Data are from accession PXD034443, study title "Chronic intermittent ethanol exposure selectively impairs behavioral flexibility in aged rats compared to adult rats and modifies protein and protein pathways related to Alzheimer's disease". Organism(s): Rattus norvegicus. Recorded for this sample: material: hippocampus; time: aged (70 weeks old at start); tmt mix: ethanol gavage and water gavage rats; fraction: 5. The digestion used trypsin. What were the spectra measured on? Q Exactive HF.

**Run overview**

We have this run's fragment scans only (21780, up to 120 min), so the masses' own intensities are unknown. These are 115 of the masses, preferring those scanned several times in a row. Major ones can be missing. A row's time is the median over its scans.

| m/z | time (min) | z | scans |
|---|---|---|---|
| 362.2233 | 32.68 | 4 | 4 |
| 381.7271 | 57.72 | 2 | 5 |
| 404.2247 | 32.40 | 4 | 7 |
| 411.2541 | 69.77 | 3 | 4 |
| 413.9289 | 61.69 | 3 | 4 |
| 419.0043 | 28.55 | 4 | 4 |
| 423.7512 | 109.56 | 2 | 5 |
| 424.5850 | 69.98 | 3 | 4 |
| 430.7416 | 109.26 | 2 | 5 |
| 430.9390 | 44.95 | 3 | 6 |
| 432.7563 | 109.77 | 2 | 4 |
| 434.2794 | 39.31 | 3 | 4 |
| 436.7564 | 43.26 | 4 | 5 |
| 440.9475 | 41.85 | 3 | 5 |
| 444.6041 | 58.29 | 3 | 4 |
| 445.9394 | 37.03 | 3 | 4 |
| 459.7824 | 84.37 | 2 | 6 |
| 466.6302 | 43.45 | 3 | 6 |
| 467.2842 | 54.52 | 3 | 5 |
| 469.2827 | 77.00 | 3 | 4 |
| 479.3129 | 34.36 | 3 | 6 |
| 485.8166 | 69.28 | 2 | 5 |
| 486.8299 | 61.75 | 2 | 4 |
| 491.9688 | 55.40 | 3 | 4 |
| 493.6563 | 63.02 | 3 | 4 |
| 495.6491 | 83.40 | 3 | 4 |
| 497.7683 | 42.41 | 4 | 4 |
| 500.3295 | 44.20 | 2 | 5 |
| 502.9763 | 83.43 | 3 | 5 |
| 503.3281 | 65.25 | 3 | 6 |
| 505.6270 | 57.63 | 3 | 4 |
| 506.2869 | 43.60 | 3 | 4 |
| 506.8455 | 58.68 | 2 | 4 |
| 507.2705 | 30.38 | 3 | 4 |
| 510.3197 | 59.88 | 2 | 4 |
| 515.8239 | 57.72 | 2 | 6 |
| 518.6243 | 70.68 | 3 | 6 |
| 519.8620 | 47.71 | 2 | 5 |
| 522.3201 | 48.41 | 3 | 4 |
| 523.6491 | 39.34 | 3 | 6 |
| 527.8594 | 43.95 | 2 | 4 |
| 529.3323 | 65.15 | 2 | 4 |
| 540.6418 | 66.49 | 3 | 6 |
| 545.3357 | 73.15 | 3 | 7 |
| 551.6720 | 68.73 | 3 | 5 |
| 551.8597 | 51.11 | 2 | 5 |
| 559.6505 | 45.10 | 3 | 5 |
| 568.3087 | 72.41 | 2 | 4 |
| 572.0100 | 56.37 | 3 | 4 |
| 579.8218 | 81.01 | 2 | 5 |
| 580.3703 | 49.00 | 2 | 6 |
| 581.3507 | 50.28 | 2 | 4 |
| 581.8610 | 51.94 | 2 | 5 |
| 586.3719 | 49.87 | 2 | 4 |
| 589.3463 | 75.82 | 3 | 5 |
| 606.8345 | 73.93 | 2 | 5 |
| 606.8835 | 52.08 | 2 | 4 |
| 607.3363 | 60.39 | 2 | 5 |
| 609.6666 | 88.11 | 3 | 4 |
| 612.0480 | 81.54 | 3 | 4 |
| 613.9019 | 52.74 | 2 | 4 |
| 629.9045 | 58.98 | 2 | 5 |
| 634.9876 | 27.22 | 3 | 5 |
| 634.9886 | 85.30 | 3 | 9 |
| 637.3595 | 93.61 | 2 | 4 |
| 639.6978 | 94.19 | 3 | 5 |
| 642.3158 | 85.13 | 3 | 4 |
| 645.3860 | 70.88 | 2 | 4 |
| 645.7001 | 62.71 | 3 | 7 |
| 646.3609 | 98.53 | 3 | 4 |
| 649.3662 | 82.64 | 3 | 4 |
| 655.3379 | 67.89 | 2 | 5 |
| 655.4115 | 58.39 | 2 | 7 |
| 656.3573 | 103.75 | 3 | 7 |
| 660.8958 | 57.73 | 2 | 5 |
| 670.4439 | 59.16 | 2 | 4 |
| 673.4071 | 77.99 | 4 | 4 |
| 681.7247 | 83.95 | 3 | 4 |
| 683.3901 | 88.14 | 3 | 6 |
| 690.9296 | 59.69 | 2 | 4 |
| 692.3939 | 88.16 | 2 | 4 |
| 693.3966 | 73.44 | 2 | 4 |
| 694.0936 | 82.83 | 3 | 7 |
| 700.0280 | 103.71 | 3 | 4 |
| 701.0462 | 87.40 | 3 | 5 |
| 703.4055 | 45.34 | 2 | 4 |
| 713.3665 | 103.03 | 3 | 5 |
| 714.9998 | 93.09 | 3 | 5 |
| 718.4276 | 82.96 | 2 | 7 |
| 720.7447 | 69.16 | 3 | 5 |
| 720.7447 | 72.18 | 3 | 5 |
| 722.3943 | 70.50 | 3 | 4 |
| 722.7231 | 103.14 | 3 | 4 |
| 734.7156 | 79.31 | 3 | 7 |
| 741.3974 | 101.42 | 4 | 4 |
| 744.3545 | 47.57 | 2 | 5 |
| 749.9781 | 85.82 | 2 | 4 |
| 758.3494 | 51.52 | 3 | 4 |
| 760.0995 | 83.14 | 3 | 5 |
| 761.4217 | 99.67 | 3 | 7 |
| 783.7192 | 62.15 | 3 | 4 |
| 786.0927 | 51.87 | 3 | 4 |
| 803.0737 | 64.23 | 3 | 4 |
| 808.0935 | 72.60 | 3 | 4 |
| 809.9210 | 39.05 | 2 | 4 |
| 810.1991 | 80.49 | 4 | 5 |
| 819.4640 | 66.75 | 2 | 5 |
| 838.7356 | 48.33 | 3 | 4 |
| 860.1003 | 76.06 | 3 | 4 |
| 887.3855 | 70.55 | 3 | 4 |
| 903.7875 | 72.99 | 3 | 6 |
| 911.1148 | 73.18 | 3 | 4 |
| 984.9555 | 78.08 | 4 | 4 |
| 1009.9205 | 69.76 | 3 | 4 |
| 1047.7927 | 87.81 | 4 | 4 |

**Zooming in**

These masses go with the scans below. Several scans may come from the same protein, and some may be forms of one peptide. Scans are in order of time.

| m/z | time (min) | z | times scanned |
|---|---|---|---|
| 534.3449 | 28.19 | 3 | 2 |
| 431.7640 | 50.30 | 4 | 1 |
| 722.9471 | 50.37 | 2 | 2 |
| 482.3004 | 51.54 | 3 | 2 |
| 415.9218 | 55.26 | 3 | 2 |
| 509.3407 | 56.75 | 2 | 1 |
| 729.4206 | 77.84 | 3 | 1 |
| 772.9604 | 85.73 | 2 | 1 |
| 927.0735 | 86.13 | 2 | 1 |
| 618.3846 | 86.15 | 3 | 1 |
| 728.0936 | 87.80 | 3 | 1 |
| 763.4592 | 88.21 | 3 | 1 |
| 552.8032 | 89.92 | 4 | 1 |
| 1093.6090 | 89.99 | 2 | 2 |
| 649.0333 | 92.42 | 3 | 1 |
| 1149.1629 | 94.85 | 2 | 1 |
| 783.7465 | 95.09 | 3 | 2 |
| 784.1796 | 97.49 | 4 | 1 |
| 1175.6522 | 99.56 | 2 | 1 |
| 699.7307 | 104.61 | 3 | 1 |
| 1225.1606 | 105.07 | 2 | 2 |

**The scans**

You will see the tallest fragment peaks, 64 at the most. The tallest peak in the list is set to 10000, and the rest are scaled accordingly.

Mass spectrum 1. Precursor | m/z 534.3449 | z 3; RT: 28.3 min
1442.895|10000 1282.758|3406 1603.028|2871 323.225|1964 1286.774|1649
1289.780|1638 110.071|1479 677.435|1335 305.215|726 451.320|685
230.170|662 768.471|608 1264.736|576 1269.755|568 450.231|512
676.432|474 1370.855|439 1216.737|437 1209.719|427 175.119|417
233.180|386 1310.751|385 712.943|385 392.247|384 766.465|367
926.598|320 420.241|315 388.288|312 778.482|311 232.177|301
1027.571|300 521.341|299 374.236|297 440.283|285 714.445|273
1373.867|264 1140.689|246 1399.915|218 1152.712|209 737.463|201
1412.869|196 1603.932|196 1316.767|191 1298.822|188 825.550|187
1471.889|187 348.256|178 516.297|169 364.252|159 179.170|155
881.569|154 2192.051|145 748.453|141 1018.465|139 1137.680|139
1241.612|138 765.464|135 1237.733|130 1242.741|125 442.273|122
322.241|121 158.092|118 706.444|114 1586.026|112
Best match: [+304.2071]-SK[+304.2071]TPGAK[+304.2071]
Est. probability: 0.55
Other candidates: [+304.2071]-SK[+304.2071]APTGK[+304.2071] 0.35
The evidence is split between these peptides.
Protein: Steroid 17-alpha-hydroxylase/17,20 lyase (Cyp17a1, P11715), if the peptide is right
Marked peaks (best match):
* 305.22 = intact tag
* 364.25 = a1
* 392.25 = b1
* 451.32 = y1
* 676.43 = y4

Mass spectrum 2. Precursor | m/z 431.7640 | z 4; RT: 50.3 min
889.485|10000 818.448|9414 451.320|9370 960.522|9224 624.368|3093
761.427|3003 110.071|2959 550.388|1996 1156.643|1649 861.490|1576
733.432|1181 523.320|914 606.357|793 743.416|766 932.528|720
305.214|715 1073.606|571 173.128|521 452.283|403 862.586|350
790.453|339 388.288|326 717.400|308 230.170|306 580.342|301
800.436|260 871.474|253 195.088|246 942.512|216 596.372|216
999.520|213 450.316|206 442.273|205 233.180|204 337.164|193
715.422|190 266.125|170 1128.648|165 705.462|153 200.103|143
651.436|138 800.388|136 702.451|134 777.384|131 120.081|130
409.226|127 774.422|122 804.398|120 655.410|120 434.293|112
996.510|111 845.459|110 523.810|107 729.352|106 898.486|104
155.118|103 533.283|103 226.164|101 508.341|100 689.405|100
Best match: [+304.2071]-FATHGAALTVK[+304.2071]
Est. probability: 0.99
Protein: Paraspeckle component 1 (Pspc1, Q4KLH4)
Marked peaks:
* 110.07 = imm(H)
* 120.08 = imm(F)
* 195.09 = HG internal
* 200.10 = GAA internal
* 226.16 = y1²⁺
* 266.13 = HGA internal
* 305.21 = intact tag
* 337.16 = HGAA internal
* 434.29 = y1-NH3
* 451.32 = y1
* 452.28 = b1
* 523.32 = b2
* 550.39 = y2
* 596.37 = a3
* 606.36 = b3-H2O
* 624.37 = b3
* 651.44 = y3
* 733.43 = a4
* 743.42 = b4-H2O
* 761.43 = b4
* 790.45 = a5
* 800.44 = b5-H2O
* 818.45 = b5
* 861.49 = a6
* 871.47 = b6-H2O
* 889.49 = b6
* 932.53 = a7
* 942.51 = b7-H2O
* 960.52 = b7
* 1073.61 = b8
* 1156.64 = b9-H2O

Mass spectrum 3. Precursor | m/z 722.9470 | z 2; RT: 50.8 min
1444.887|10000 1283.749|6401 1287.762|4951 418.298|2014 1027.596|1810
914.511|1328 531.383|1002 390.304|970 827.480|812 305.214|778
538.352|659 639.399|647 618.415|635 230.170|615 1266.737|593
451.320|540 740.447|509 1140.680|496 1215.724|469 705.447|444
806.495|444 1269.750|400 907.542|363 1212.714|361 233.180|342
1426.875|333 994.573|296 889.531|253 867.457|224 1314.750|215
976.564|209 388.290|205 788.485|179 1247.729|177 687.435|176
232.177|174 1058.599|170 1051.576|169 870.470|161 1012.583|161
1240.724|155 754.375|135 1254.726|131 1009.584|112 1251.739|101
Best match: [+304.2071]-ILSSTTSK[+304.2071]
Est. probability: 0.99
Protein: Alpha-internexin (Ina, P23565)
Marked peaks:
* 305.21 = intact tag
* 390.30 = a1
* 418.30 = b1
* 451.32 = y1
* 531.38 = b2
* 538.35 = y2
* 618.42 = b3
* 639.40 = y3
* 687.44 = b4-H2O
* 705.45 = b4
* 740.45 = y4
* 788.49 = b5-H2O
* 806.50 = b5
* 827.48 = y5
* 889.53 = b6-H2O
* 907.54 = b6
* 914.51 = y6
* 976.56 = b7-H2O
* 994.57 = b7
* 1009.58 = y7-H2O
* 1027.60 = y7
* 1444.89 = parent

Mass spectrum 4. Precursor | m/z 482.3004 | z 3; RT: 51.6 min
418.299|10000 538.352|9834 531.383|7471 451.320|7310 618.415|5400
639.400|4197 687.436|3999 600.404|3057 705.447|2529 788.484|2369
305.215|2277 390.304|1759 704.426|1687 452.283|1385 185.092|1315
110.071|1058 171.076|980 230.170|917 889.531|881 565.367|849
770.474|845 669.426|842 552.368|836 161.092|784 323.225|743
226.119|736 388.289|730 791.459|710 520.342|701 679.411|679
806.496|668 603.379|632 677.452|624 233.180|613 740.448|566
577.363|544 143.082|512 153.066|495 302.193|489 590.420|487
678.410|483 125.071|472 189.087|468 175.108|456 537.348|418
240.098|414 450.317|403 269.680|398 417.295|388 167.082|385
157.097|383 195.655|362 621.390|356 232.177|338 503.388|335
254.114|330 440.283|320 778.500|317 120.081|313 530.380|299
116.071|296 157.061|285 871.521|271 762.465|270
Same neutral mass as scan 3, at another charge. Recurring here: scan 3's b2, b3, b4, b5, y1, y2, y3 and y4.
Best match: [+304.2071]-ILSSTTSK[+304.2071]
Est. probability: 0.99
Protein: Alpha-internexin (Ina, P23565)
Marked peaks:
* 161.09 = ST-CO internal
* 171.08 = ST-H2O internal
* 189.09 = ST internal
* 269.68 = y2²⁺
* 305.22 = intact tag
* 390.30 = a1
* 418.30 = b1
* 451.32 = y1
* 503.39 = a2
* 520.34 = y2-H2O
* 531.38 = b2
* 538.35 = y2
* 590.42 = a3
* 600.40 = b3-H2O
* 618.42 = b3
* 621.39 = y3-H2O
* 639.40 = y3
* 677.45 = a4
* 687.44 = b4-H2O
* 705.45 = b4
* 740.45 = y4
* 778.50 = a5
* 788.48 = b5-H2O
* 806.50 = b5
* 889.53 = b6-H2O

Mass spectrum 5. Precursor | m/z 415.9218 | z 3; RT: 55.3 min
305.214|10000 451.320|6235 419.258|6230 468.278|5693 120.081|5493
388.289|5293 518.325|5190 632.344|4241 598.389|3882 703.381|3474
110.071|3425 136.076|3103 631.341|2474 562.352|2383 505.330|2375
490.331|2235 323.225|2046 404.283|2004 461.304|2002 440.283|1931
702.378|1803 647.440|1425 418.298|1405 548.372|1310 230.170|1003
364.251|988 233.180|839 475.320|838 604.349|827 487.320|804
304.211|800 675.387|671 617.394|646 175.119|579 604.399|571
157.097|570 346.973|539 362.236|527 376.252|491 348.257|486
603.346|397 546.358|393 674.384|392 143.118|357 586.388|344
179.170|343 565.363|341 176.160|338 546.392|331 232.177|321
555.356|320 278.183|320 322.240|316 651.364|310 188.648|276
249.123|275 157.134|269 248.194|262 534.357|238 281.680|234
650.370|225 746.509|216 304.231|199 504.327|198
Best match: not identified

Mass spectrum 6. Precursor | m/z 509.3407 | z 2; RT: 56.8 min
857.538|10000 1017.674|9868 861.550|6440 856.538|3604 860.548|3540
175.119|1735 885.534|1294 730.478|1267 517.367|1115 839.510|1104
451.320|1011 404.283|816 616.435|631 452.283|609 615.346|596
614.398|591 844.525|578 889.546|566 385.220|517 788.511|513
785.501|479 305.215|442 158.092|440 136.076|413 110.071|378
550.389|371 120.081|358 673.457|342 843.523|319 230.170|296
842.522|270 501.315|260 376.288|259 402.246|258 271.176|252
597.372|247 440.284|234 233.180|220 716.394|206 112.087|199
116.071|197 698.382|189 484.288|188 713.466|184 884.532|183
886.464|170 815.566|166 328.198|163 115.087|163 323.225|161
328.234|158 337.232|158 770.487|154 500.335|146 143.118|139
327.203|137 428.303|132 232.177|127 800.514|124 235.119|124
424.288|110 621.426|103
Best match: [+304.2071]-VLVGGLR
Est. probability: 0.99
Protein: Ephrin type-B receptor 6 (Ephb6, P0C0K7)
Marked peaks:
* 112.09 = imm(R-NH3)
* 158.09 = y1-NH3
* 175.12 = y1
* 271.18 = y2-NH3
* 305.22 = intact tag
* 328.20 = y3-NH3
* 376.29 = a1
* 385.22 = y4-NH3
* 402.25 = y4
* 404.28 = b1
* 484.29 = y5-NH3
* 500.34 = parent-H2O²⁺
* 501.32 = y5
* 517.37 = b2
* 597.37 = y6-NH3
* 614.40 = y6
* 616.44 = b3
* 673.46 = b4
* 730.48 = b5
* 1017.67 = parent

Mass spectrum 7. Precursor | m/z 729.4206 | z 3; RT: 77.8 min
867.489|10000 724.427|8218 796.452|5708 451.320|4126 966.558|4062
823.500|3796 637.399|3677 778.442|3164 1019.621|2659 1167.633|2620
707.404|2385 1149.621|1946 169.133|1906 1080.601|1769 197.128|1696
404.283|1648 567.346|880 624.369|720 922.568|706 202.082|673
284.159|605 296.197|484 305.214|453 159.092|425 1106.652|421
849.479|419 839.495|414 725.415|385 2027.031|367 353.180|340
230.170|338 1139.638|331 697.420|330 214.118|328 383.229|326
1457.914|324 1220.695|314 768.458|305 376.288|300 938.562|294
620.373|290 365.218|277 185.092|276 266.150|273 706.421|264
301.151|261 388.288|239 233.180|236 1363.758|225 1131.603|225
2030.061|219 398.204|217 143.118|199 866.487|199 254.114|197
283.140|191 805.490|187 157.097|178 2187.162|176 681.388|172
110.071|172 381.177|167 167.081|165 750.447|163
Best match: [+304.2071]-VYGTAAVNSPVVSWK[+304.2071]
Est. probability: 0.99
Protein: Catenin alpha-2 (Ctnna2, A0ABK0LFY4)
Marked peaks:
* 157.10 = SP-CO internal
* 159.09 = imm(W)
* 167.08 = SP-H2O internal
* 169.13 = PV-CO internal
* 185.09 = SP internal
* 197.13 = PV internal
* 202.08 = NS internal
* 214.12 = VN internal
* 266.15 = SPV-H2O internal
* 283.14 = VNS-H2O internal
* 284.16 = SPV internal
* 296.20 = PVV internal
* 301.15 = VNS internal
* 305.21 = intact tag
* 376.29 = a1
* 383.23 = SPVV internal
* 398.20 = VNSP internal
* 404.28 = b1
* 451.32 = y1
* 567.35 = b2
* 620.37 = y2-NH3
* 624.37 = b3
* 637.40 = y2
* 697.42 = a4
* 706.42 = y3-H2O
* 707.40 = b4-H2O
* 724.43 = y3
* 725.42 = b4
* 768.46 = a5
* 778.44 = b5-H2O
* 796.45 = b5
* 805.49 = y4-H2O
* 823.50 = y4
* 839.50 = a6
* 849.48 = b6-H2O
* 867.49 = b6
* 922.57 = y5
* 938.56 = a7
* 966.56 = b7
* 1019.62 = y6
* 1080.60 = b8
* 1106.65 = y7
* 1139.64 = a9
* 1149.62 = b9-H2O
* 1167.63 = b9
* 1220.70 = y8
* 1363.76 = b11

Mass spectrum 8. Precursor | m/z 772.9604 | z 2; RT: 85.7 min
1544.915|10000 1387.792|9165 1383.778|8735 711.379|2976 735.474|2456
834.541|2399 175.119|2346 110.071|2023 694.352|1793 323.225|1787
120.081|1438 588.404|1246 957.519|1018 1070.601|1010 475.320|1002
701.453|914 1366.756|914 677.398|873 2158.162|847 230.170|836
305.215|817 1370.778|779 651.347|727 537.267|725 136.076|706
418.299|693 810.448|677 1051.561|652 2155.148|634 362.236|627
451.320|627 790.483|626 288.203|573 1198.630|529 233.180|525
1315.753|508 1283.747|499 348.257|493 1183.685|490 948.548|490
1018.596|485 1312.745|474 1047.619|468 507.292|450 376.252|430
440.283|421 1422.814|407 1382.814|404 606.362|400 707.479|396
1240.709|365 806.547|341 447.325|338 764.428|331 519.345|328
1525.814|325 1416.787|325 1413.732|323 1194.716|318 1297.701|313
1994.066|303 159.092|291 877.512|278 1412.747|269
Best match: [+304.2071]-GLLFVPPNIDR
Est. probability: 0.99
Protein: Leucine-rich repeat and fibronectin type-III domain-containing protein 5 (Lrfn5, D4A1J9)
Marked peaks:
* 120.08 = imm(F)
* 175.12 = y1
* 305.22 = intact tag
* 362.24 = b1
* 447.33 = a2
* 475.32 = b2
* 537.27 = PPNID internal
* 588.40 = b3
* 694.35 = y6-NH3
* 707.48 = a4
* 711.38 = y6
* 735.47 = b4
* 806.55 = a5
* 810.45 = y7
* 834.54 = b5
* 957.52 = y8
* 1070.60 = y9
* 1183.69 = y10
* 1544.92 = parent

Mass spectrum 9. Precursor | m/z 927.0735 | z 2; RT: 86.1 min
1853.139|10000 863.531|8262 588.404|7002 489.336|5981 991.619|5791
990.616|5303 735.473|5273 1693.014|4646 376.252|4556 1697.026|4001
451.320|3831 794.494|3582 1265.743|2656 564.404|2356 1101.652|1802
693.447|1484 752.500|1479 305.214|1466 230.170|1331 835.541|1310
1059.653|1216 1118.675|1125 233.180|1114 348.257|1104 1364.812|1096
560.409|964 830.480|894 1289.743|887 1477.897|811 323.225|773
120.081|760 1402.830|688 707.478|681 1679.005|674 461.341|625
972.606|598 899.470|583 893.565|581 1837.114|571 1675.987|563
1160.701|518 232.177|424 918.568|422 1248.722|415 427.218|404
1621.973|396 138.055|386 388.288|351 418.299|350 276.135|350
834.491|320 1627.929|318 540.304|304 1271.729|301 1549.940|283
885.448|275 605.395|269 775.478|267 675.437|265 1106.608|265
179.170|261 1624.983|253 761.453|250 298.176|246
Best match: [+304.2071]-ALVFQPVTELK[+304.2071]
Est. probability: 0.99
Protein: ATP-dependent 6-phosphofructokinase, muscle type (Pfkm, P47858)
Marked peaks:
* 120.08 = imm(F)
* 276.14 = FQ internal
* 298.18 = PVT internal
* 305.21 = intact tag
* 348.26 = a1
* 376.25 = b1
* 427.22 = PVTE internal
* 451.32 = y1
* 461.34 = a2
* 489.34 = b2
* 540.30 = PVTEL internal
* 560.41 = a3
* 564.40 = y2
* 588.40 = b3
* 675.44 = y3-H2O
* 693.45 = y3
* 707.48 = a4
* 735.47 = b4
* 794.49 = y4
* 835.54 = a5
* 863.53 = b5
* 893.57 = y5
* 918.57 = parent-NH3²⁺
* 972.61 = y6-H2O
* 990.62 = y6
* 991.62 = y6 iso1
* 1059.65 = b7
* 1101.65 = y7-NH3
* 1118.68 = y7
* 1160.70 = b8
* 1248.72 = y8-NH3
* 1265.74 = y8
* 1271.73 = b9-H2O
* 1289.74 = b9
* 1364.81 = y9
* 1402.83 = b10
* 1477.90 = y10
* 1853.14 = parent

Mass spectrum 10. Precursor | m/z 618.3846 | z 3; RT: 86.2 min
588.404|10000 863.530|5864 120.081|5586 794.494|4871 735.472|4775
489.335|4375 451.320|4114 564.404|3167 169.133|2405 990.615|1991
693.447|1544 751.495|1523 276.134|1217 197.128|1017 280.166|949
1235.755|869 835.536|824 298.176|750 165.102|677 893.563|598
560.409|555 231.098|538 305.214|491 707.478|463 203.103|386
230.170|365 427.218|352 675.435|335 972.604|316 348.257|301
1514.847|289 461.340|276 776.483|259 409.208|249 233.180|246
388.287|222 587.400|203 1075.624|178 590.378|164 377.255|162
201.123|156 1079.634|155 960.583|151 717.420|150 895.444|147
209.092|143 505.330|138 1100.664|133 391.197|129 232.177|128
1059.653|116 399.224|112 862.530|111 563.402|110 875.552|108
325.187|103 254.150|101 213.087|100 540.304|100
The same neutral mass as scan 9, at another charge and at about the same time. The peaks in common include that scan's b5, b7, y1, y2, y3, y4, y5 and y6.
Best match: [+304.2071]-ALVFQPVTELK[+304.2071]
Est. probability: 0.99
Protein: ATP-dependent 6-phosphofructokinase, muscle type (Pfkm, P47858)
Marked peaks:
* 120.08 = imm(F)
* 169.13 = PV-CO internal
* 197.13 = PV internal
* 201.12 = VT internal
* 203.10 = TE-CO internal
* 213.09 = TE-H2O internal
* 231.10 = TE internal
* 276.13 = FQ internal
* 280.17 = PVT-H2O internal
* 298.18 = PVT internal
* 305.21 = intact tag
* 325.19 = QPV internal
* 348.26 = a1
* 427.22 = PVTE internal
* 451.32 = y1
* 461.34 = a2
* 489.34 = b2
* 540.30 = PVTEL internal
* 560.41 = a3
* 564.40 = y2
* 588.40 = b3
* 675.44 = y3-H2O
* 693.45 = y3
* 707.48 = a4
* 735.47 = b4
* 776.48 = y4-H2O
* 794.49 = y4
* 835.54 = a5
* 863.53 = b5
* 875.55 = y5-H2O
* 893.56 = y5
* 960.58 = b6
* 972.60 = y6-H2O
* 990.62 = y6
* 1059.65 = b7
* 1100.66 = y7-H2O

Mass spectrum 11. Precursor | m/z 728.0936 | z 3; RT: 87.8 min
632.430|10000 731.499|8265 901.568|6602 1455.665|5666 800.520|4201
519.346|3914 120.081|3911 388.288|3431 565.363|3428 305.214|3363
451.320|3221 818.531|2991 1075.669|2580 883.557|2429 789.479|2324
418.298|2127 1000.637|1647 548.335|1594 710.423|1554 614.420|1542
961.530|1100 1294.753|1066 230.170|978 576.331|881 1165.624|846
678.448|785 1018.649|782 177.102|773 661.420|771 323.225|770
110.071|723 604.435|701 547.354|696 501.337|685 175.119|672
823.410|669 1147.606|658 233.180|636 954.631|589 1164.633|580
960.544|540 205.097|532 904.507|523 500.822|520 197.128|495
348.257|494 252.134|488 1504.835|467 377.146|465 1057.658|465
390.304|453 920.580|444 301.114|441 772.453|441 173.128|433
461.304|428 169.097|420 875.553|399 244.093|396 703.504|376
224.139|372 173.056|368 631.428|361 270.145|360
Best match: [+304.2071]-LTIVST[-18.0106]VGFGDQINK[+304.2071]
Est. probability: 0.75
Other candidates: [+304.2071]-LTIVSTVGFGD[-18.0106]QINK[+304.2071] 0.05
Localization is not certain.
Protein: Septin (Septin6, A6JMH0)
Marked peaks (best match):
* 120.08 = imm(F)
* 173.06 = GD internal
* 177.10 = GF-CO internal
* 205.10 = GF internal
* 244.09 = DQ internal
* 252.13 = VST[-18.0106]-H2O internal
* 270.15 = VST[-18.0106] internal
* 301.11 = GDQ internal
* 305.21 = intact tag
* 377.15 = GFGD internal
* 390.30 = a1
* 418.30 = b1
* 451.32 = y1
* 501.34 = b2-H2O
* 519.35 = b2
* 547.35 = y2-H2O
* 548.34 = y2-NH3
* 565.36 = y2
* 604.44 = a3
* 614.42 = b3-H2O
* 632.43 = b3
* 661.42 = y3-NH3
* 678.45 = y3
* 703.50 = a4
* 731.50 = b4
* 789.48 = y4-NH3
* 800.52 = b5-H2O
* 818.53 = b5
* 883.56 = b6-H2O
* 901.57 = b6
* 904.51 = y5-NH3
* 960.54 = y6-H2O
* 961.53 = y6-NH3
* 1000.64 = b7
* 1057.66 = b8
* 1164.63 = y8-H2O
* 1165.62 = y8-NH3
* 1504.84 = b12

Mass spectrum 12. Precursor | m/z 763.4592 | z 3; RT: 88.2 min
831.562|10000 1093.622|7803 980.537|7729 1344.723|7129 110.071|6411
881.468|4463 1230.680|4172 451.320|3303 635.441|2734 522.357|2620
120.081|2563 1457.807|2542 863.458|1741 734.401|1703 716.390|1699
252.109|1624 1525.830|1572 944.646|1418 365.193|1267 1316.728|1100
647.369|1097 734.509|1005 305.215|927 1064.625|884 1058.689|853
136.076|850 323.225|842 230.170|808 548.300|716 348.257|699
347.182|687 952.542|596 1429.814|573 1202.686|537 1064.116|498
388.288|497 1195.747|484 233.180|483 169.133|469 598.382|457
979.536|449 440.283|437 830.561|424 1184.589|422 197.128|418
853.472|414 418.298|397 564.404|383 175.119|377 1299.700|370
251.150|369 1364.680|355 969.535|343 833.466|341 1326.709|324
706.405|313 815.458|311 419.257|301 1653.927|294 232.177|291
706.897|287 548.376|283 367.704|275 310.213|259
Best match: [+304.2071]-NEVSFVIHNLPVLAK[+304.2071]
Est. probability: 0.99
Protein: Selenide, water dikinase 1 (Sephs1, A6JLZ9)
Marked peaks:
* 110.07 = imm(H)
* 120.08 = imm(F)
* 169.13 = PV-CO internal
* 197.13 = PV internal
* 251.15 = IH internal
* 252.11 = HN internal
* 305.22 = intact tag
* 310.21 = LPV internal
* 365.19 = IHN internal
* 419.26 = b1
* 451.32 = y1
* 522.36 = y2
* 548.30 = b2
* 598.38 = y8²⁺
* 635.44 = y3
* 647.37 = b3
* 706.41 = a4
* 716.39 = b4-H2O
* 734.40 = b4
* 734.51 = y4
* 831.56 = y5
* 853.47 = a5
* 863.46 = b5-H2O
* 881.47 = b5
* 944.65 = y6
* 952.54 = a6
* 980.54 = b6
* 1058.69 = y7
* 1093.62 = b7
* 1195.75 = y8
* 1202.69 = a8
* 1230.68 = b8
* 1316.73 = a9
* 1326.71 = b9-H2O
* 1344.72 = b9
* 1429.81 = a10
* 1457.81 = b10
* 1653.93 = b12

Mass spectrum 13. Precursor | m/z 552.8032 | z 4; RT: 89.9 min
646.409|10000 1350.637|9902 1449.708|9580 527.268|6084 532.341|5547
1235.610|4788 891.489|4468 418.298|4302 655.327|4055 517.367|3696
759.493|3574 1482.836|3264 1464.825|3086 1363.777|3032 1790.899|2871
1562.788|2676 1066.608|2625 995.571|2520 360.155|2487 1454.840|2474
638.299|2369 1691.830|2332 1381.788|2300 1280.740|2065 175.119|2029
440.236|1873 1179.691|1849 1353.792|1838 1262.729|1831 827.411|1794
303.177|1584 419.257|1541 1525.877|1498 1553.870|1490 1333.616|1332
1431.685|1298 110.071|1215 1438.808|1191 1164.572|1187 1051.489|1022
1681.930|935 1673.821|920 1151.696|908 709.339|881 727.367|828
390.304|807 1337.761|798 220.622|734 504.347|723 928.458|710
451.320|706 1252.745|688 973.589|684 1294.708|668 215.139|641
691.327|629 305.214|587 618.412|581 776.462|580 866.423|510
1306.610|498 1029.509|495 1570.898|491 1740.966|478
Best match: [+304.2071]-IVEIVDAITTTAQSHQR + a sodium ion in place of a proton (+21.982 Da) (site open)
Est. probability: 0.90
Protein: ATP-dependent 6-phosphofructokinase, muscle type (Pfkm, P47858)
Marked peaks:
* 110.07 = imm(H)
* 175.12 = y1
* 215.14 = IT internal
* 220.62 = y3²⁺
* 303.18 = y2
* 305.21 = intact tag
* 390.30 = a1
* 418.30 = b1
* 440.24 = y3
* 517.37 = b2
* 527.27 = y4
* 618.41 = a3
* 638.30 = y5-NH3
* 646.41 = b3
* 655.33 = y5
* 709.34 = y6-NH3
* 759.49 = b4
* 827.41 = y7
* 928.46 = y8
* 995.57 = b6
* 1029.51 = y9
* 1066.61 = b7
* 1151.70 = a8
* 1179.69 = b8
* 1252.75 = a9
* 1262.73 = b9-H2O
* 1280.74 = b9
* 1333.62 = y12-NH3
* 1350.64 = y12
* 1353.79 = a10
* 1363.78 = b10-H2O
* 1381.79 = b10
* 1431.69 = y13-H2O
* 1449.71 = y13
* 1454.84 = a11
* 1464.83 = b11-H2O
* 1482.84 = b11
* 1525.88 = a12
* 1553.87 = b12
* 1562.79 = y14
* 1673.82 = y15-H2O
* 1681.93 = b13
* 1691.83 = y15
* 1790.90 = y16

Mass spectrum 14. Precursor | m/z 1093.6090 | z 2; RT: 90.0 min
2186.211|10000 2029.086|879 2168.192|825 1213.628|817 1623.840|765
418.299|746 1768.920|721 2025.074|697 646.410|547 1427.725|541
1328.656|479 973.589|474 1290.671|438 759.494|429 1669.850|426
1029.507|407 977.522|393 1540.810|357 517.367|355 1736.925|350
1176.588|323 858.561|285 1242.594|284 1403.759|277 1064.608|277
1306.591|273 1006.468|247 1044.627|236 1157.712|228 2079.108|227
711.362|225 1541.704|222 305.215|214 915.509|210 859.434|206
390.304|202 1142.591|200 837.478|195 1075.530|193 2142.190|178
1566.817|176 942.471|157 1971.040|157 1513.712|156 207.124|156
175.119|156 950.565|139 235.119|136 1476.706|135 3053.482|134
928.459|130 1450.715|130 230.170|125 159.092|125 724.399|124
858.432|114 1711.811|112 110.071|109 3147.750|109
Relative to scan 13, the neutral mass is about 21.98 Da lighter. The peaks in common include that scan's b1, b2, b3, b4, y1, y8 and y9. Moved by the same mass: scan 13's b6 to 973.59, b7 to 1044.63, b8 to 1157.71, y12 to 1328.66, y13 to 1427.73.
Best match: [+304.2071]-IVEIVDAITTTAQSHQR
Est. probability: 0.99
Protein: ATP-dependent 6-phosphofructokinase, muscle type (Pfkm, P47858)
Marked peaks:
* 110.07 = imm(H)
* 175.12 = y1
* 305.22 = intact tag
* 390.30 = a1
* 418.30 = b1
* 517.37 = b2
* 646.41 = b3
* 759.49 = b4
* 858.56 = b5
* 928.46 = y8
* 973.59 = b6
* 1029.51 = y9
* 1044.63 = b7
* 1142.59 = y10
* 1157.71 = b8
* 1213.63 = y11
* 1328.66 = y12
* 1427.73 = y13
* 1540.81 = y14
* 1669.85 = y15
* 1768.92 = y16
* 2186.21 = parent

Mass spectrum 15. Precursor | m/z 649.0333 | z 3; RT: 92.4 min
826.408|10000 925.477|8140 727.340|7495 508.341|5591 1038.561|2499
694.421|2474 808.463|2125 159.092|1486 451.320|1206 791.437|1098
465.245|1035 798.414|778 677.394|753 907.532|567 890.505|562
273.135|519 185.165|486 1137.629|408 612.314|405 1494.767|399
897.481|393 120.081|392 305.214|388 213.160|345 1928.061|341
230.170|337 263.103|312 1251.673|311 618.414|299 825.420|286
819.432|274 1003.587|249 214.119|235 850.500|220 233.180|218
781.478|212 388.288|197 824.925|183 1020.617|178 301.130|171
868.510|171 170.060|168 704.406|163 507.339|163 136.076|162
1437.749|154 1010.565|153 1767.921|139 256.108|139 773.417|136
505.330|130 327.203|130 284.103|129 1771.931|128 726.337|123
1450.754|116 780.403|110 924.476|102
Best match: [+304.2071]-C[+57.0215]FDVVLVNWGK[+304.2071]
Est. probability: 0.99
Protein: Katanin p80 WD40 repeat-containing subunit B1 (Katnb1, A0A0G2JX20)
Marked peaks:
* 120.08 = imm(F)
* 159.09 = imm(W)
* 185.17 = VL-CO internal
* 213.16 = VL internal
* 214.12 = VN internal
* 263.10 = FD internal
* 273.14 = NW-CO internal
* 301.13 = NW internal
* 305.21 = intact tag
* 327.20 = LVN internal
* 451.32 = y1
* 465.25 = b1
* 508.34 = y2
* 612.31 = b2
* 677.39 = y3-NH3
* 694.42 = y3
* 727.34 = b3
* 791.44 = y4-NH3
* 798.41 = a4
* 808.46 = y4
* 826.41 = b4
* 890.51 = y5-NH3
* 897.48 = a5
* 907.53 = y5
* 925.48 = b5
* 1003.59 = y6-NH3
* 1010.57 = a6
* 1020.62 = y6
* 1038.56 = b6
* 1137.63 = b7
* 1251.67 = b8
* 1437.75 = b9
* 1494.77 = b10

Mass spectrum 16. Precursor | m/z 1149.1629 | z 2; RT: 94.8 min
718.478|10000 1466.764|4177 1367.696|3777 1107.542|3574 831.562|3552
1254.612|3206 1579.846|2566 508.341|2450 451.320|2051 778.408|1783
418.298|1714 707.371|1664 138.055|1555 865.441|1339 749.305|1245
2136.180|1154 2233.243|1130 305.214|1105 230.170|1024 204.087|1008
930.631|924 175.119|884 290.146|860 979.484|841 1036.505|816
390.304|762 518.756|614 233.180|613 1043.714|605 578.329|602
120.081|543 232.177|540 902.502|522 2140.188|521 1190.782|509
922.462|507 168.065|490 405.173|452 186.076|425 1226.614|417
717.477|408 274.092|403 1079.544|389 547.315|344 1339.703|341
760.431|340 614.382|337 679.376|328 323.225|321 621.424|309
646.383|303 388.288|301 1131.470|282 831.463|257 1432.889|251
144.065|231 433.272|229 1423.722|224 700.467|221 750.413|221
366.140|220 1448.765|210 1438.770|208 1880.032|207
Best match: [+304.2071]-IC[+57.0215]EASGGGAFLVLPLGK[+304.2071]
Est. probability: 0.99
Protein: Coronin-1A (Coro1a, Q91ZN1)
Marked peaks:
* 120.08 = imm(F)
* 305.21 = intact tag
* 390.30 = a1
* 418.30 = b1
* 451.32 = y1
* 508.34 = y2
* 578.33 = b2
* 621.42 = y3
* 679.38 = a3
* 700.47 = y4-H2O
* 707.37 = b3
* 718.48 = y4
* 750.41 = a4
* 778.41 = b4
* 831.56 = y5
* 865.44 = b5
* 922.46 = b6
* 930.63 = y6
* 979.48 = b7
* 1036.51 = b8
* 1043.71 = y7
* 1079.54 = a9
* 1107.54 = b9
* 1190.78 = y8
* 1226.61 = a10
* 1254.61 = b10
* 1339.70 = a11
* 1367.70 = b11
* 1432.89 = y12
* 1438.77 = a12
* 1448.77 = b12-H2O
* 1466.76 = b12
* 1579.85 = b13
* 1880.03 = y16

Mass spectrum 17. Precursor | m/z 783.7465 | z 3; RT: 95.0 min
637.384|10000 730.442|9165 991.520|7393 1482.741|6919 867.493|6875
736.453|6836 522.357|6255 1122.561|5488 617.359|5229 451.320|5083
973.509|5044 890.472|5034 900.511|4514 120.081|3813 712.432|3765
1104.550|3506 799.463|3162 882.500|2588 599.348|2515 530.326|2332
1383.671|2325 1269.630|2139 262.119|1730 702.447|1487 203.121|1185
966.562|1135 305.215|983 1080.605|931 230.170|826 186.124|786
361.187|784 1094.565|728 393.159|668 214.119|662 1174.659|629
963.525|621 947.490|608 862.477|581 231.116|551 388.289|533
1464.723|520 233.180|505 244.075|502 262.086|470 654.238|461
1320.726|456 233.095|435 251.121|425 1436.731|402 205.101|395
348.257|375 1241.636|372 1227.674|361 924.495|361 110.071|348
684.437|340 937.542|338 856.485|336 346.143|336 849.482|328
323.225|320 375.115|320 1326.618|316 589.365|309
Best match: [+304.2071]-PQSIC[+57.0215]TMFNVMVDAK[+304.2071]
Est. probability: 0.99
Protein: Calcium-dependent secretion activator 1 (Cadps, Q62717)
Marked peaks:
* 120.08 = imm(F)
* 186.12 = NV-CO internal
* 203.12 = VM-CO internal
* 205.10 = TM-CO internal
* 214.12 = NV internal
* 231.12 = VM internal
* 233.10 = TM internal
* 244.08 = C[+57.0215]T-H2O internal
* 262.09 = C[+57.0215]T internal
* 262.12 = FN internal
* 305.22 = intact tag
* 346.14 = MVD internal
* 361.19 = FNV internal
* 393.16 = MFN internal
* 451.32 = y1
* 522.36 = y2
* 530.33 = b2
* 589.37 = a3
* 599.35 = b3-H2O
* 617.36 = b3
* 637.38 = y3
* 702.45 = a4
* 712.43 = b4-H2O
* 730.44 = b4
* 736.45 = y4
* 849.48 = y5-H2O
* 862.48 = a5
* 867.49 = y5
* 890.47 = b5
* 963.53 = a6
* 966.56 = y6
* 973.51 = b6-H2O
* 991.52 = b6
* 1080.61 = y7
* 1094.57 = a7
* 1104.55 = b7-H2O
* 1122.56 = b7
* 1227.67 = y8
* 1241.64 = a8
* 1269.63 = b8
* 1383.67 = b9
* 1464.72 = b10-H2O
* 1482.74 = b10

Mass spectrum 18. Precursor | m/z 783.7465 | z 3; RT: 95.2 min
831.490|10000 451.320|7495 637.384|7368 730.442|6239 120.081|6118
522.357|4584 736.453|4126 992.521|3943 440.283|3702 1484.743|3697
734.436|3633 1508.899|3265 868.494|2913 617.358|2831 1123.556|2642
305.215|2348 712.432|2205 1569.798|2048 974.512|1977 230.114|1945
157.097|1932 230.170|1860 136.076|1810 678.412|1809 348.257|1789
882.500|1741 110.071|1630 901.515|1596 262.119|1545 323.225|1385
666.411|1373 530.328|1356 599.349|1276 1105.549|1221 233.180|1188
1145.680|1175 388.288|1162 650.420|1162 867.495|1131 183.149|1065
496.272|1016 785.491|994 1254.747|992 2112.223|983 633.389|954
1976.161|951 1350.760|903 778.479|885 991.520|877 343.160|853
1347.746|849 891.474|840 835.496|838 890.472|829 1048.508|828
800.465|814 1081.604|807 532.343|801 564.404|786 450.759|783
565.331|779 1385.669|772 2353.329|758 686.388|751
Same precursor as scan 17 and at about the same time. Shared peaks include scan 17's b4, b5, b6, y1, y2, y3, y4 and y5.
Best match: [+304.2071]-PQSIC[+57.0215]TMFNVMVDAK[+304.2071]
Est. probability: 0.99
Protein: Calcium-dependent secretion activator 1 (Cadps, Q62717)
Marked peaks:
* 120.08 = imm(F)
* 305.22 = intact tag
* 451.32 = y1
* 522.36 = y2
* 530.33 = b2
* 599.35 = b3-H2O
* 617.36 = b3
* 637.38 = y3
* 712.43 = b4-H2O
* 730.44 = b4
* 736.45 = y4
* 867.50 = y5
* 890.47 = b5
* 891.47 = b5 iso1
* 991.52 = b6

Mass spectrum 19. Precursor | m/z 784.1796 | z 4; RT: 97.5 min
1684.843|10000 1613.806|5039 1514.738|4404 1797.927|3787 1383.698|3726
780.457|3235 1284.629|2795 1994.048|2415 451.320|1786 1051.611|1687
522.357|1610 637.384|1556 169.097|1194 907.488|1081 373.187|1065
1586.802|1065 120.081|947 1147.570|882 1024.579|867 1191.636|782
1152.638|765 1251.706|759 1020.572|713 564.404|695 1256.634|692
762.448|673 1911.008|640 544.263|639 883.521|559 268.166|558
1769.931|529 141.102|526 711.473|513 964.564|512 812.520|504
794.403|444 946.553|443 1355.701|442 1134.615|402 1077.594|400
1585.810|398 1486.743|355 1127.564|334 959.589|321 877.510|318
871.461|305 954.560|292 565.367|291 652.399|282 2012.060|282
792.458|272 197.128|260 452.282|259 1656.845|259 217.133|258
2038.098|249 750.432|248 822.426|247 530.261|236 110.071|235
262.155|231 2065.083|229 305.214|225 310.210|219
Best match: [+304.2071]-GDLSGHFEHVMVALITAPAVFDAK[+304.2071]
Est. probability: 0.99
Protein: Annexin A3 (Anxa3, P14669)
Marked peaks:
* 110.07 = imm(H)
* 120.08 = imm(F)
* 141.10 = AP-CO internal
* 169.10 = AP internal
* 268.17 = PAV internal
* 305.21 = intact tag
* 451.32 = y1
* 522.36 = y2
* 530.26 = PAVFD internal
* 637.38 = y3
* 871.46 = b6
* 883.52 = y5
* 954.56 = y6
* 1051.61 = y7
* 1147.57 = b8
* 1256.63 = a9
* 1284.63 = b9
* 1355.70 = a10
* 1383.70 = b10
* 1486.74 = a11
* 1514.74 = b11
* 1585.81 = a12
* 1613.81 = b12
* 1656.85 = a13
* 1684.84 = b13
* 1769.93 = a14
* 1797.93 = b14
* 1911.01 = b15
* 1994.05 = b16-H2O
* 2012.06 = b16
* 2065.08 = b17-H2O
Probably co-isolated: [+304.2071]-VNEM[+15.9949]IIGGGMAFTFLK[+304.2071] (3+, m/z 784.77): y2 564.40, y3 711.47, b4 794.40, y4 812.52, b5 907.49, y5 959.59, b6 1020.57, b7 1077.59, b8 1134.62, b9 1191.64

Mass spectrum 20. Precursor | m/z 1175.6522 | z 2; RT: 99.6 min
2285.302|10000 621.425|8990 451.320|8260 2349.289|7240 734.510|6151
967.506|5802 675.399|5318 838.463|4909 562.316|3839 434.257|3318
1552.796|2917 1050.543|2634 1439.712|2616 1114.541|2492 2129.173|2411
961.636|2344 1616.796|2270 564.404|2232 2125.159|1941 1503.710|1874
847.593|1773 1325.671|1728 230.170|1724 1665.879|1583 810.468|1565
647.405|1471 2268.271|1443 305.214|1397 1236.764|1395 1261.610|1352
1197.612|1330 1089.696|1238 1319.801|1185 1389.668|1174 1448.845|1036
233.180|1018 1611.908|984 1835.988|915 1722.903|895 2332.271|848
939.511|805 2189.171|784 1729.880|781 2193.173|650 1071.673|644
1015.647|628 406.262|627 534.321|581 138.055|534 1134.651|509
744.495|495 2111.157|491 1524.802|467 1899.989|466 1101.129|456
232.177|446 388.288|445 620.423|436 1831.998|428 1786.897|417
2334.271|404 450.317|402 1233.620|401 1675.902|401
Best match: [+304.2071]-EQLYEM[+15.9949]FQNILGIK[+304.2071]
Est. probability: 0.99
Protein: Calcium-dependent secretion activator 1 (Cadps, Q62717)
Marked peaks:
* 305.21 = intact tag
* 406.26 = a1
* 434.26 = b1
* 451.32 = y1
* 534.32 = a2
* 562.32 = b2
* 564.40 = y2
* 621.43 = y3
* 647.41 = a3
* 675.40 = b3
* 734.51 = y4
* 810.47 = a4
* 838.46 = b4
* 847.59 = y5
* 939.51 = a5
* 961.64 = y6
* 967.51 = b5
* 1050.54 = b6-CH4SO
* 1089.70 = y7
* 1114.54 = b6
* 1197.61 = b7-CH4SO
* 1233.62 = a7
* 1236.76 = y8
* 1261.61 = b7
* 1319.80 = y9-CH4SO
* 1325.67 = b8-CH4SO
* 1389.67 = b8
* 1439.71 = b9-CH4SO
* 1448.85 = y10-CH4SO
* 1503.71 = b9
* 1552.80 = b10-CH4SO
* 1611.91 = y11-CH4SO
* 1616.80 = b10
* 1665.88 = b11-CH4SO
* 1675.90 = y11
* 1722.90 = b12-CH4SO
* 1729.88 = b11
* 1786.90 = b12
* 1835.99 = b13-CH4SO
* 1899.99 = b13

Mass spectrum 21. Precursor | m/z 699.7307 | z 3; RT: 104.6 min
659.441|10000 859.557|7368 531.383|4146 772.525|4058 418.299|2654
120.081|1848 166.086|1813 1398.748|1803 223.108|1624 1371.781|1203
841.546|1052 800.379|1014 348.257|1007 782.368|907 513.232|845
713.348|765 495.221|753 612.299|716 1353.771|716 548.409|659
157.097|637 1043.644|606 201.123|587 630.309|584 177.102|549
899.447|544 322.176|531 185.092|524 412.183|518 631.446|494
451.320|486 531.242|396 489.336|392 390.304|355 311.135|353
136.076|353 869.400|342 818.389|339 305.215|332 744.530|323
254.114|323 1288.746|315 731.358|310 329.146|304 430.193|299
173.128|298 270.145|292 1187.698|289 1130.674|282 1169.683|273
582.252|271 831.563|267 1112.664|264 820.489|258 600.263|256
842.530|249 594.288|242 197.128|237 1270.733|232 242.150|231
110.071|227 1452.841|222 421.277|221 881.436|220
Best match: [+304.2071]-LLQISPSSGTTVTSVVGF
Est. probability: 0.99
Protein: non-specific serine/threonine protein kinase (Map4k4, A0A0G2K7W4)
Marked peaks:
* 120.08 = imm(F)
* 157.10 = VG internal
* 166.09 = y1
* 173.13 = IS-CO internal
* 185.09 = SP internal
* 201.12 = IS internal
* 223.11 = y2
* 242.15 = LQ internal
* 305.22 = intact tag
* 322.18 = y3
* 329.15 = PSSG internal
* 390.30 = a1
* 418.30 = b1
* 430.19 = PSSGT internal
* 531.24 = PSSGTT internal
* 531.38 = b2
* 631.45 = a3
* 659.44 = b3
* 744.53 = a4
* 772.53 = b4
* 831.56 = a5
* 841.55 = b5-H2O
* 842.53 = b5-NH3
* 859.56 = b5
* 1043.64 = b7
* 1112.66 = b8-H2O
* 1130.67 = b8
* 1169.68 = b9-H2O
* 1187.70 = b9
* 1270.73 = b10-H2O
* 1288.75 = b10
* 1371.78 = b11-H2O

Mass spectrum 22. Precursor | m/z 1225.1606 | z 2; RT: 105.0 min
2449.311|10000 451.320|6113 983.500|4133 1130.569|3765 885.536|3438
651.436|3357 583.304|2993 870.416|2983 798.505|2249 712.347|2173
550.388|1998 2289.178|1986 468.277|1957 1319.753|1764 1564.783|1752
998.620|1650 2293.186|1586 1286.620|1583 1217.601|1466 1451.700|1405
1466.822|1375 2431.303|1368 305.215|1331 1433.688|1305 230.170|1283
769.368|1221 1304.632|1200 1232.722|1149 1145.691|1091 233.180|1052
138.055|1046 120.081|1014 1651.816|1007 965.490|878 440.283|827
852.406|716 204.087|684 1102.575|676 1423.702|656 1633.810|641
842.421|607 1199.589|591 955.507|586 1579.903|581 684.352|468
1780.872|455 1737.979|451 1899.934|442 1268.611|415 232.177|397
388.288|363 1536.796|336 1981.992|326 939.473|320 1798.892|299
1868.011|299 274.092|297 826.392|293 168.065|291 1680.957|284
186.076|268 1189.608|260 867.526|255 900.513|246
Best match: [+304.2071]-YDEGTLFSSFLSFTVK[+304.2071]
Est. probability: 0.99
Protein: Calcium-dependent secretion activator 1 (Cadps, Q62717)
Marked peaks:
* 120.08 = imm(F)
* 305.22 = intact tag
* 440.28 = a1
* 451.32 = y1
* 468.28 = b1
* 550.39 = y2
* 583.30 = b2
* 651.44 = y3
* 684.35 = a3
* 712.35 = b3
* 769.37 = b4
* 798.51 = y4
* 842.42 = a5
* 852.41 = b5-H2O
* 867.53 = y5-H2O
* 870.42 = b5
* 885.54 = y5
* 955.51 = a6
* 965.49 = b6-H2O
* 983.50 = b6
* 998.62 = y6
* 1102.58 = a7
* 1130.57 = b7
* 1145.69 = y7
* 1189.61 = a8
* 1199.59 = b8-H2O
* 1217.60 = b8
* 1232.72 = y8
* 1286.62 = b9-H2O
* 1304.63 = b9
* 1319.75 = y9
* 1423.70 = a10
* 1433.69 = b10-H2O
* 1451.70 = b10
* 1466.82 = y10
* 1536.80 = a11
* 1564.78 = b11
* 1579.90 = y11
* 1633.81 = b12-H2O
* 1651.82 = b12
* 1680.96 = y12
* 1737.98 = y13
* 1780.87 = b13-H2O
* 1798.89 = b13
* 1899.93 = b14
* 2449.31 = parent

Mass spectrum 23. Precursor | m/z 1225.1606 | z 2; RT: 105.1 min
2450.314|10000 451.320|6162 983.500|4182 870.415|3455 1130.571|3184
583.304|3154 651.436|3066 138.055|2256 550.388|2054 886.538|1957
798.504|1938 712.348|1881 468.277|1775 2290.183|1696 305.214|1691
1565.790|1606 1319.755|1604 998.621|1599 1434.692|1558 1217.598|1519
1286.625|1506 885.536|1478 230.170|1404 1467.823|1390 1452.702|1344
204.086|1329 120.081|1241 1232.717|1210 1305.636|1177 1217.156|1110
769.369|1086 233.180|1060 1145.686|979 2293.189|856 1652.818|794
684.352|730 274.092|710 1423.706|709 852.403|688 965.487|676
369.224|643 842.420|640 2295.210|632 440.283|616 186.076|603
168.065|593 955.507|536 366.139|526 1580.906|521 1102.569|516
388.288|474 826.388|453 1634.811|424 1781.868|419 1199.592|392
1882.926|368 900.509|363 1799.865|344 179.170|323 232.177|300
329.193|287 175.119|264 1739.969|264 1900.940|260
The same precursor as scan 22 and at about the same time. Shared peaks include scan 22's y2, y3, y4, y5, y6, y7, y8 and y9.
Best match: [+304.2071]-YDEGTLFSSFLSFTVK[+304.2071]
Est. probability: 0.99
Protein: Calcium-dependent secretion activator 1 (Cadps, Q62717)
Marked peaks:
* 120.08 = imm(F)
* 305.21 = intact tag
* 440.28 = a1
* 451.32 = y1
* 468.28 = b1
* 550.39 = y2
* 583.30 = b2
* 651.44 = y3
* 684.35 = a3
* 712.35 = b3
* 769.37 = b4
* 798.50 = y4
* 842.42 = a5
* 852.40 = b5-H2O
* 870.42 = b5
* 885.54 = y5
* 955.51 = a6
* 965.49 = b6-H2O
* 983.50 = b6
* 998.62 = y6
* 1102.57 = a7
* 1130.57 = b7
* 1145.69 = y7
* 1199.59 = b8-H2O
* 1217.60 = b8
* 1232.72 = y8
* 1286.63 = b9-H2O
* 1319.76 = y9

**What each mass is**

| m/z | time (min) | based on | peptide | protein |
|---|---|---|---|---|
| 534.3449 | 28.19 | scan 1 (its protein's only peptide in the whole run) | [+304.2071]-SK[+304.2071]TPGAK[+304.2071] (uncertain) | Cyp17a1, if the peptide is right (rests on one peptide) |
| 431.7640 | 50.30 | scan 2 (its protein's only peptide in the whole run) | [+304.2071]-FATHGAALTVK[+304.2071] | Pspc1 (rests on one peptide) |
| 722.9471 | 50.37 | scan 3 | [+304.2071]-ILSSTTSK[+304.2071] | Ina |
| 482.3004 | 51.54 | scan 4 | [+304.2071]-ILSSTTSK[+304.2071] | Ina |
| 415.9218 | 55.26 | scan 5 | no label | - |
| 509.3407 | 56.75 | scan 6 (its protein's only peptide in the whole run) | [+304.2071]-VLVGGLR | Ephb6 (rests on one peptide) |
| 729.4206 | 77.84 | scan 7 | [+304.2071]-VYGTAAVNSPVVSWK[+304.2071] | Ctnna2 |
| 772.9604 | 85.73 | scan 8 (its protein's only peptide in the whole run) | [+304.2071]-GLLFVPPNIDR | Lrfn5 (rests on one peptide) |
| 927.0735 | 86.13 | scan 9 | [+304.2071]-ALVFQPVTELK[+304.2071] | Pfkm |
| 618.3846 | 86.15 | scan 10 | [+304.2071]-ALVFQPVTELK[+304.2071] | Pfkm |
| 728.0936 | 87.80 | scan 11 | [+304.2071]-LTIVST[-18.0106]VGFGDQINK[+304.2071] (site uncertain) | Septin6 |
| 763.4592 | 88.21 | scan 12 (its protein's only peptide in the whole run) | [+304.2071]-NEVSFVIHNLPVLAK[+304.2071] | Sephs1 (rests on one peptide) |
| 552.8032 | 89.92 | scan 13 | [+304.2071]-IVEIVDAITTTAQSHQR + a sodium ion in place of a proton (+21.982 Da) (site open) | Pfkm |
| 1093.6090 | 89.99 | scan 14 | [+304.2071]-IVEIVDAITTTAQSHQR | Pfkm |
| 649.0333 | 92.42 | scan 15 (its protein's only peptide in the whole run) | [+304.2071]-C[+57.0215]FDVVLVNWGK[+304.2071] | Katnb1 (rests on one peptide) |
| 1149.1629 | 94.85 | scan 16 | [+304.2071]-IC[+57.0215]EASGGGAFLVLPLGK[+304.2071] | Coro1a |
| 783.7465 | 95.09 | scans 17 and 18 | [+304.2071]-PQSIC[+57.0215]TMFNVMVDAK[+304.2071] | Cadps |
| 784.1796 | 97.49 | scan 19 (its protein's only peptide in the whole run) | [+304.2071]-GDLSGHFEHVMVALITAPAVFDAK[+304.2071] | Anxa3 (rests on one peptide) |
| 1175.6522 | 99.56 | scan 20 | [+304.2071]-EQLYEM[+15.9949]FQNILGIK[+304.2071] | Cadps |
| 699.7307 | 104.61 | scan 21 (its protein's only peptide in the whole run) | [+304.2071]-LLQISPSSGTTVTSVVGF | Map4k4 (rests on one peptide) |
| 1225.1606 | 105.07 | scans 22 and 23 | [+304.2071]-YDEGTLFSSFLSFTVK[+304.2071] | Cadps |

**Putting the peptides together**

- Scans 9, 10, 13 and 14: 2 peptides of ATP-dependent 6-phosphofructokinase, muscle type (Pfkm, P47858). These scans cover residues 185-201 and 717-727 of its 780 residues.
- Scans 17, 18, 20, 22 and 23: 3 peptides of Calcium-dependent secretion activator 1 (Cadps, Q62717). These scans cover residues 269-282, 1067-1081 and 1135-1150 of its 1289 residues.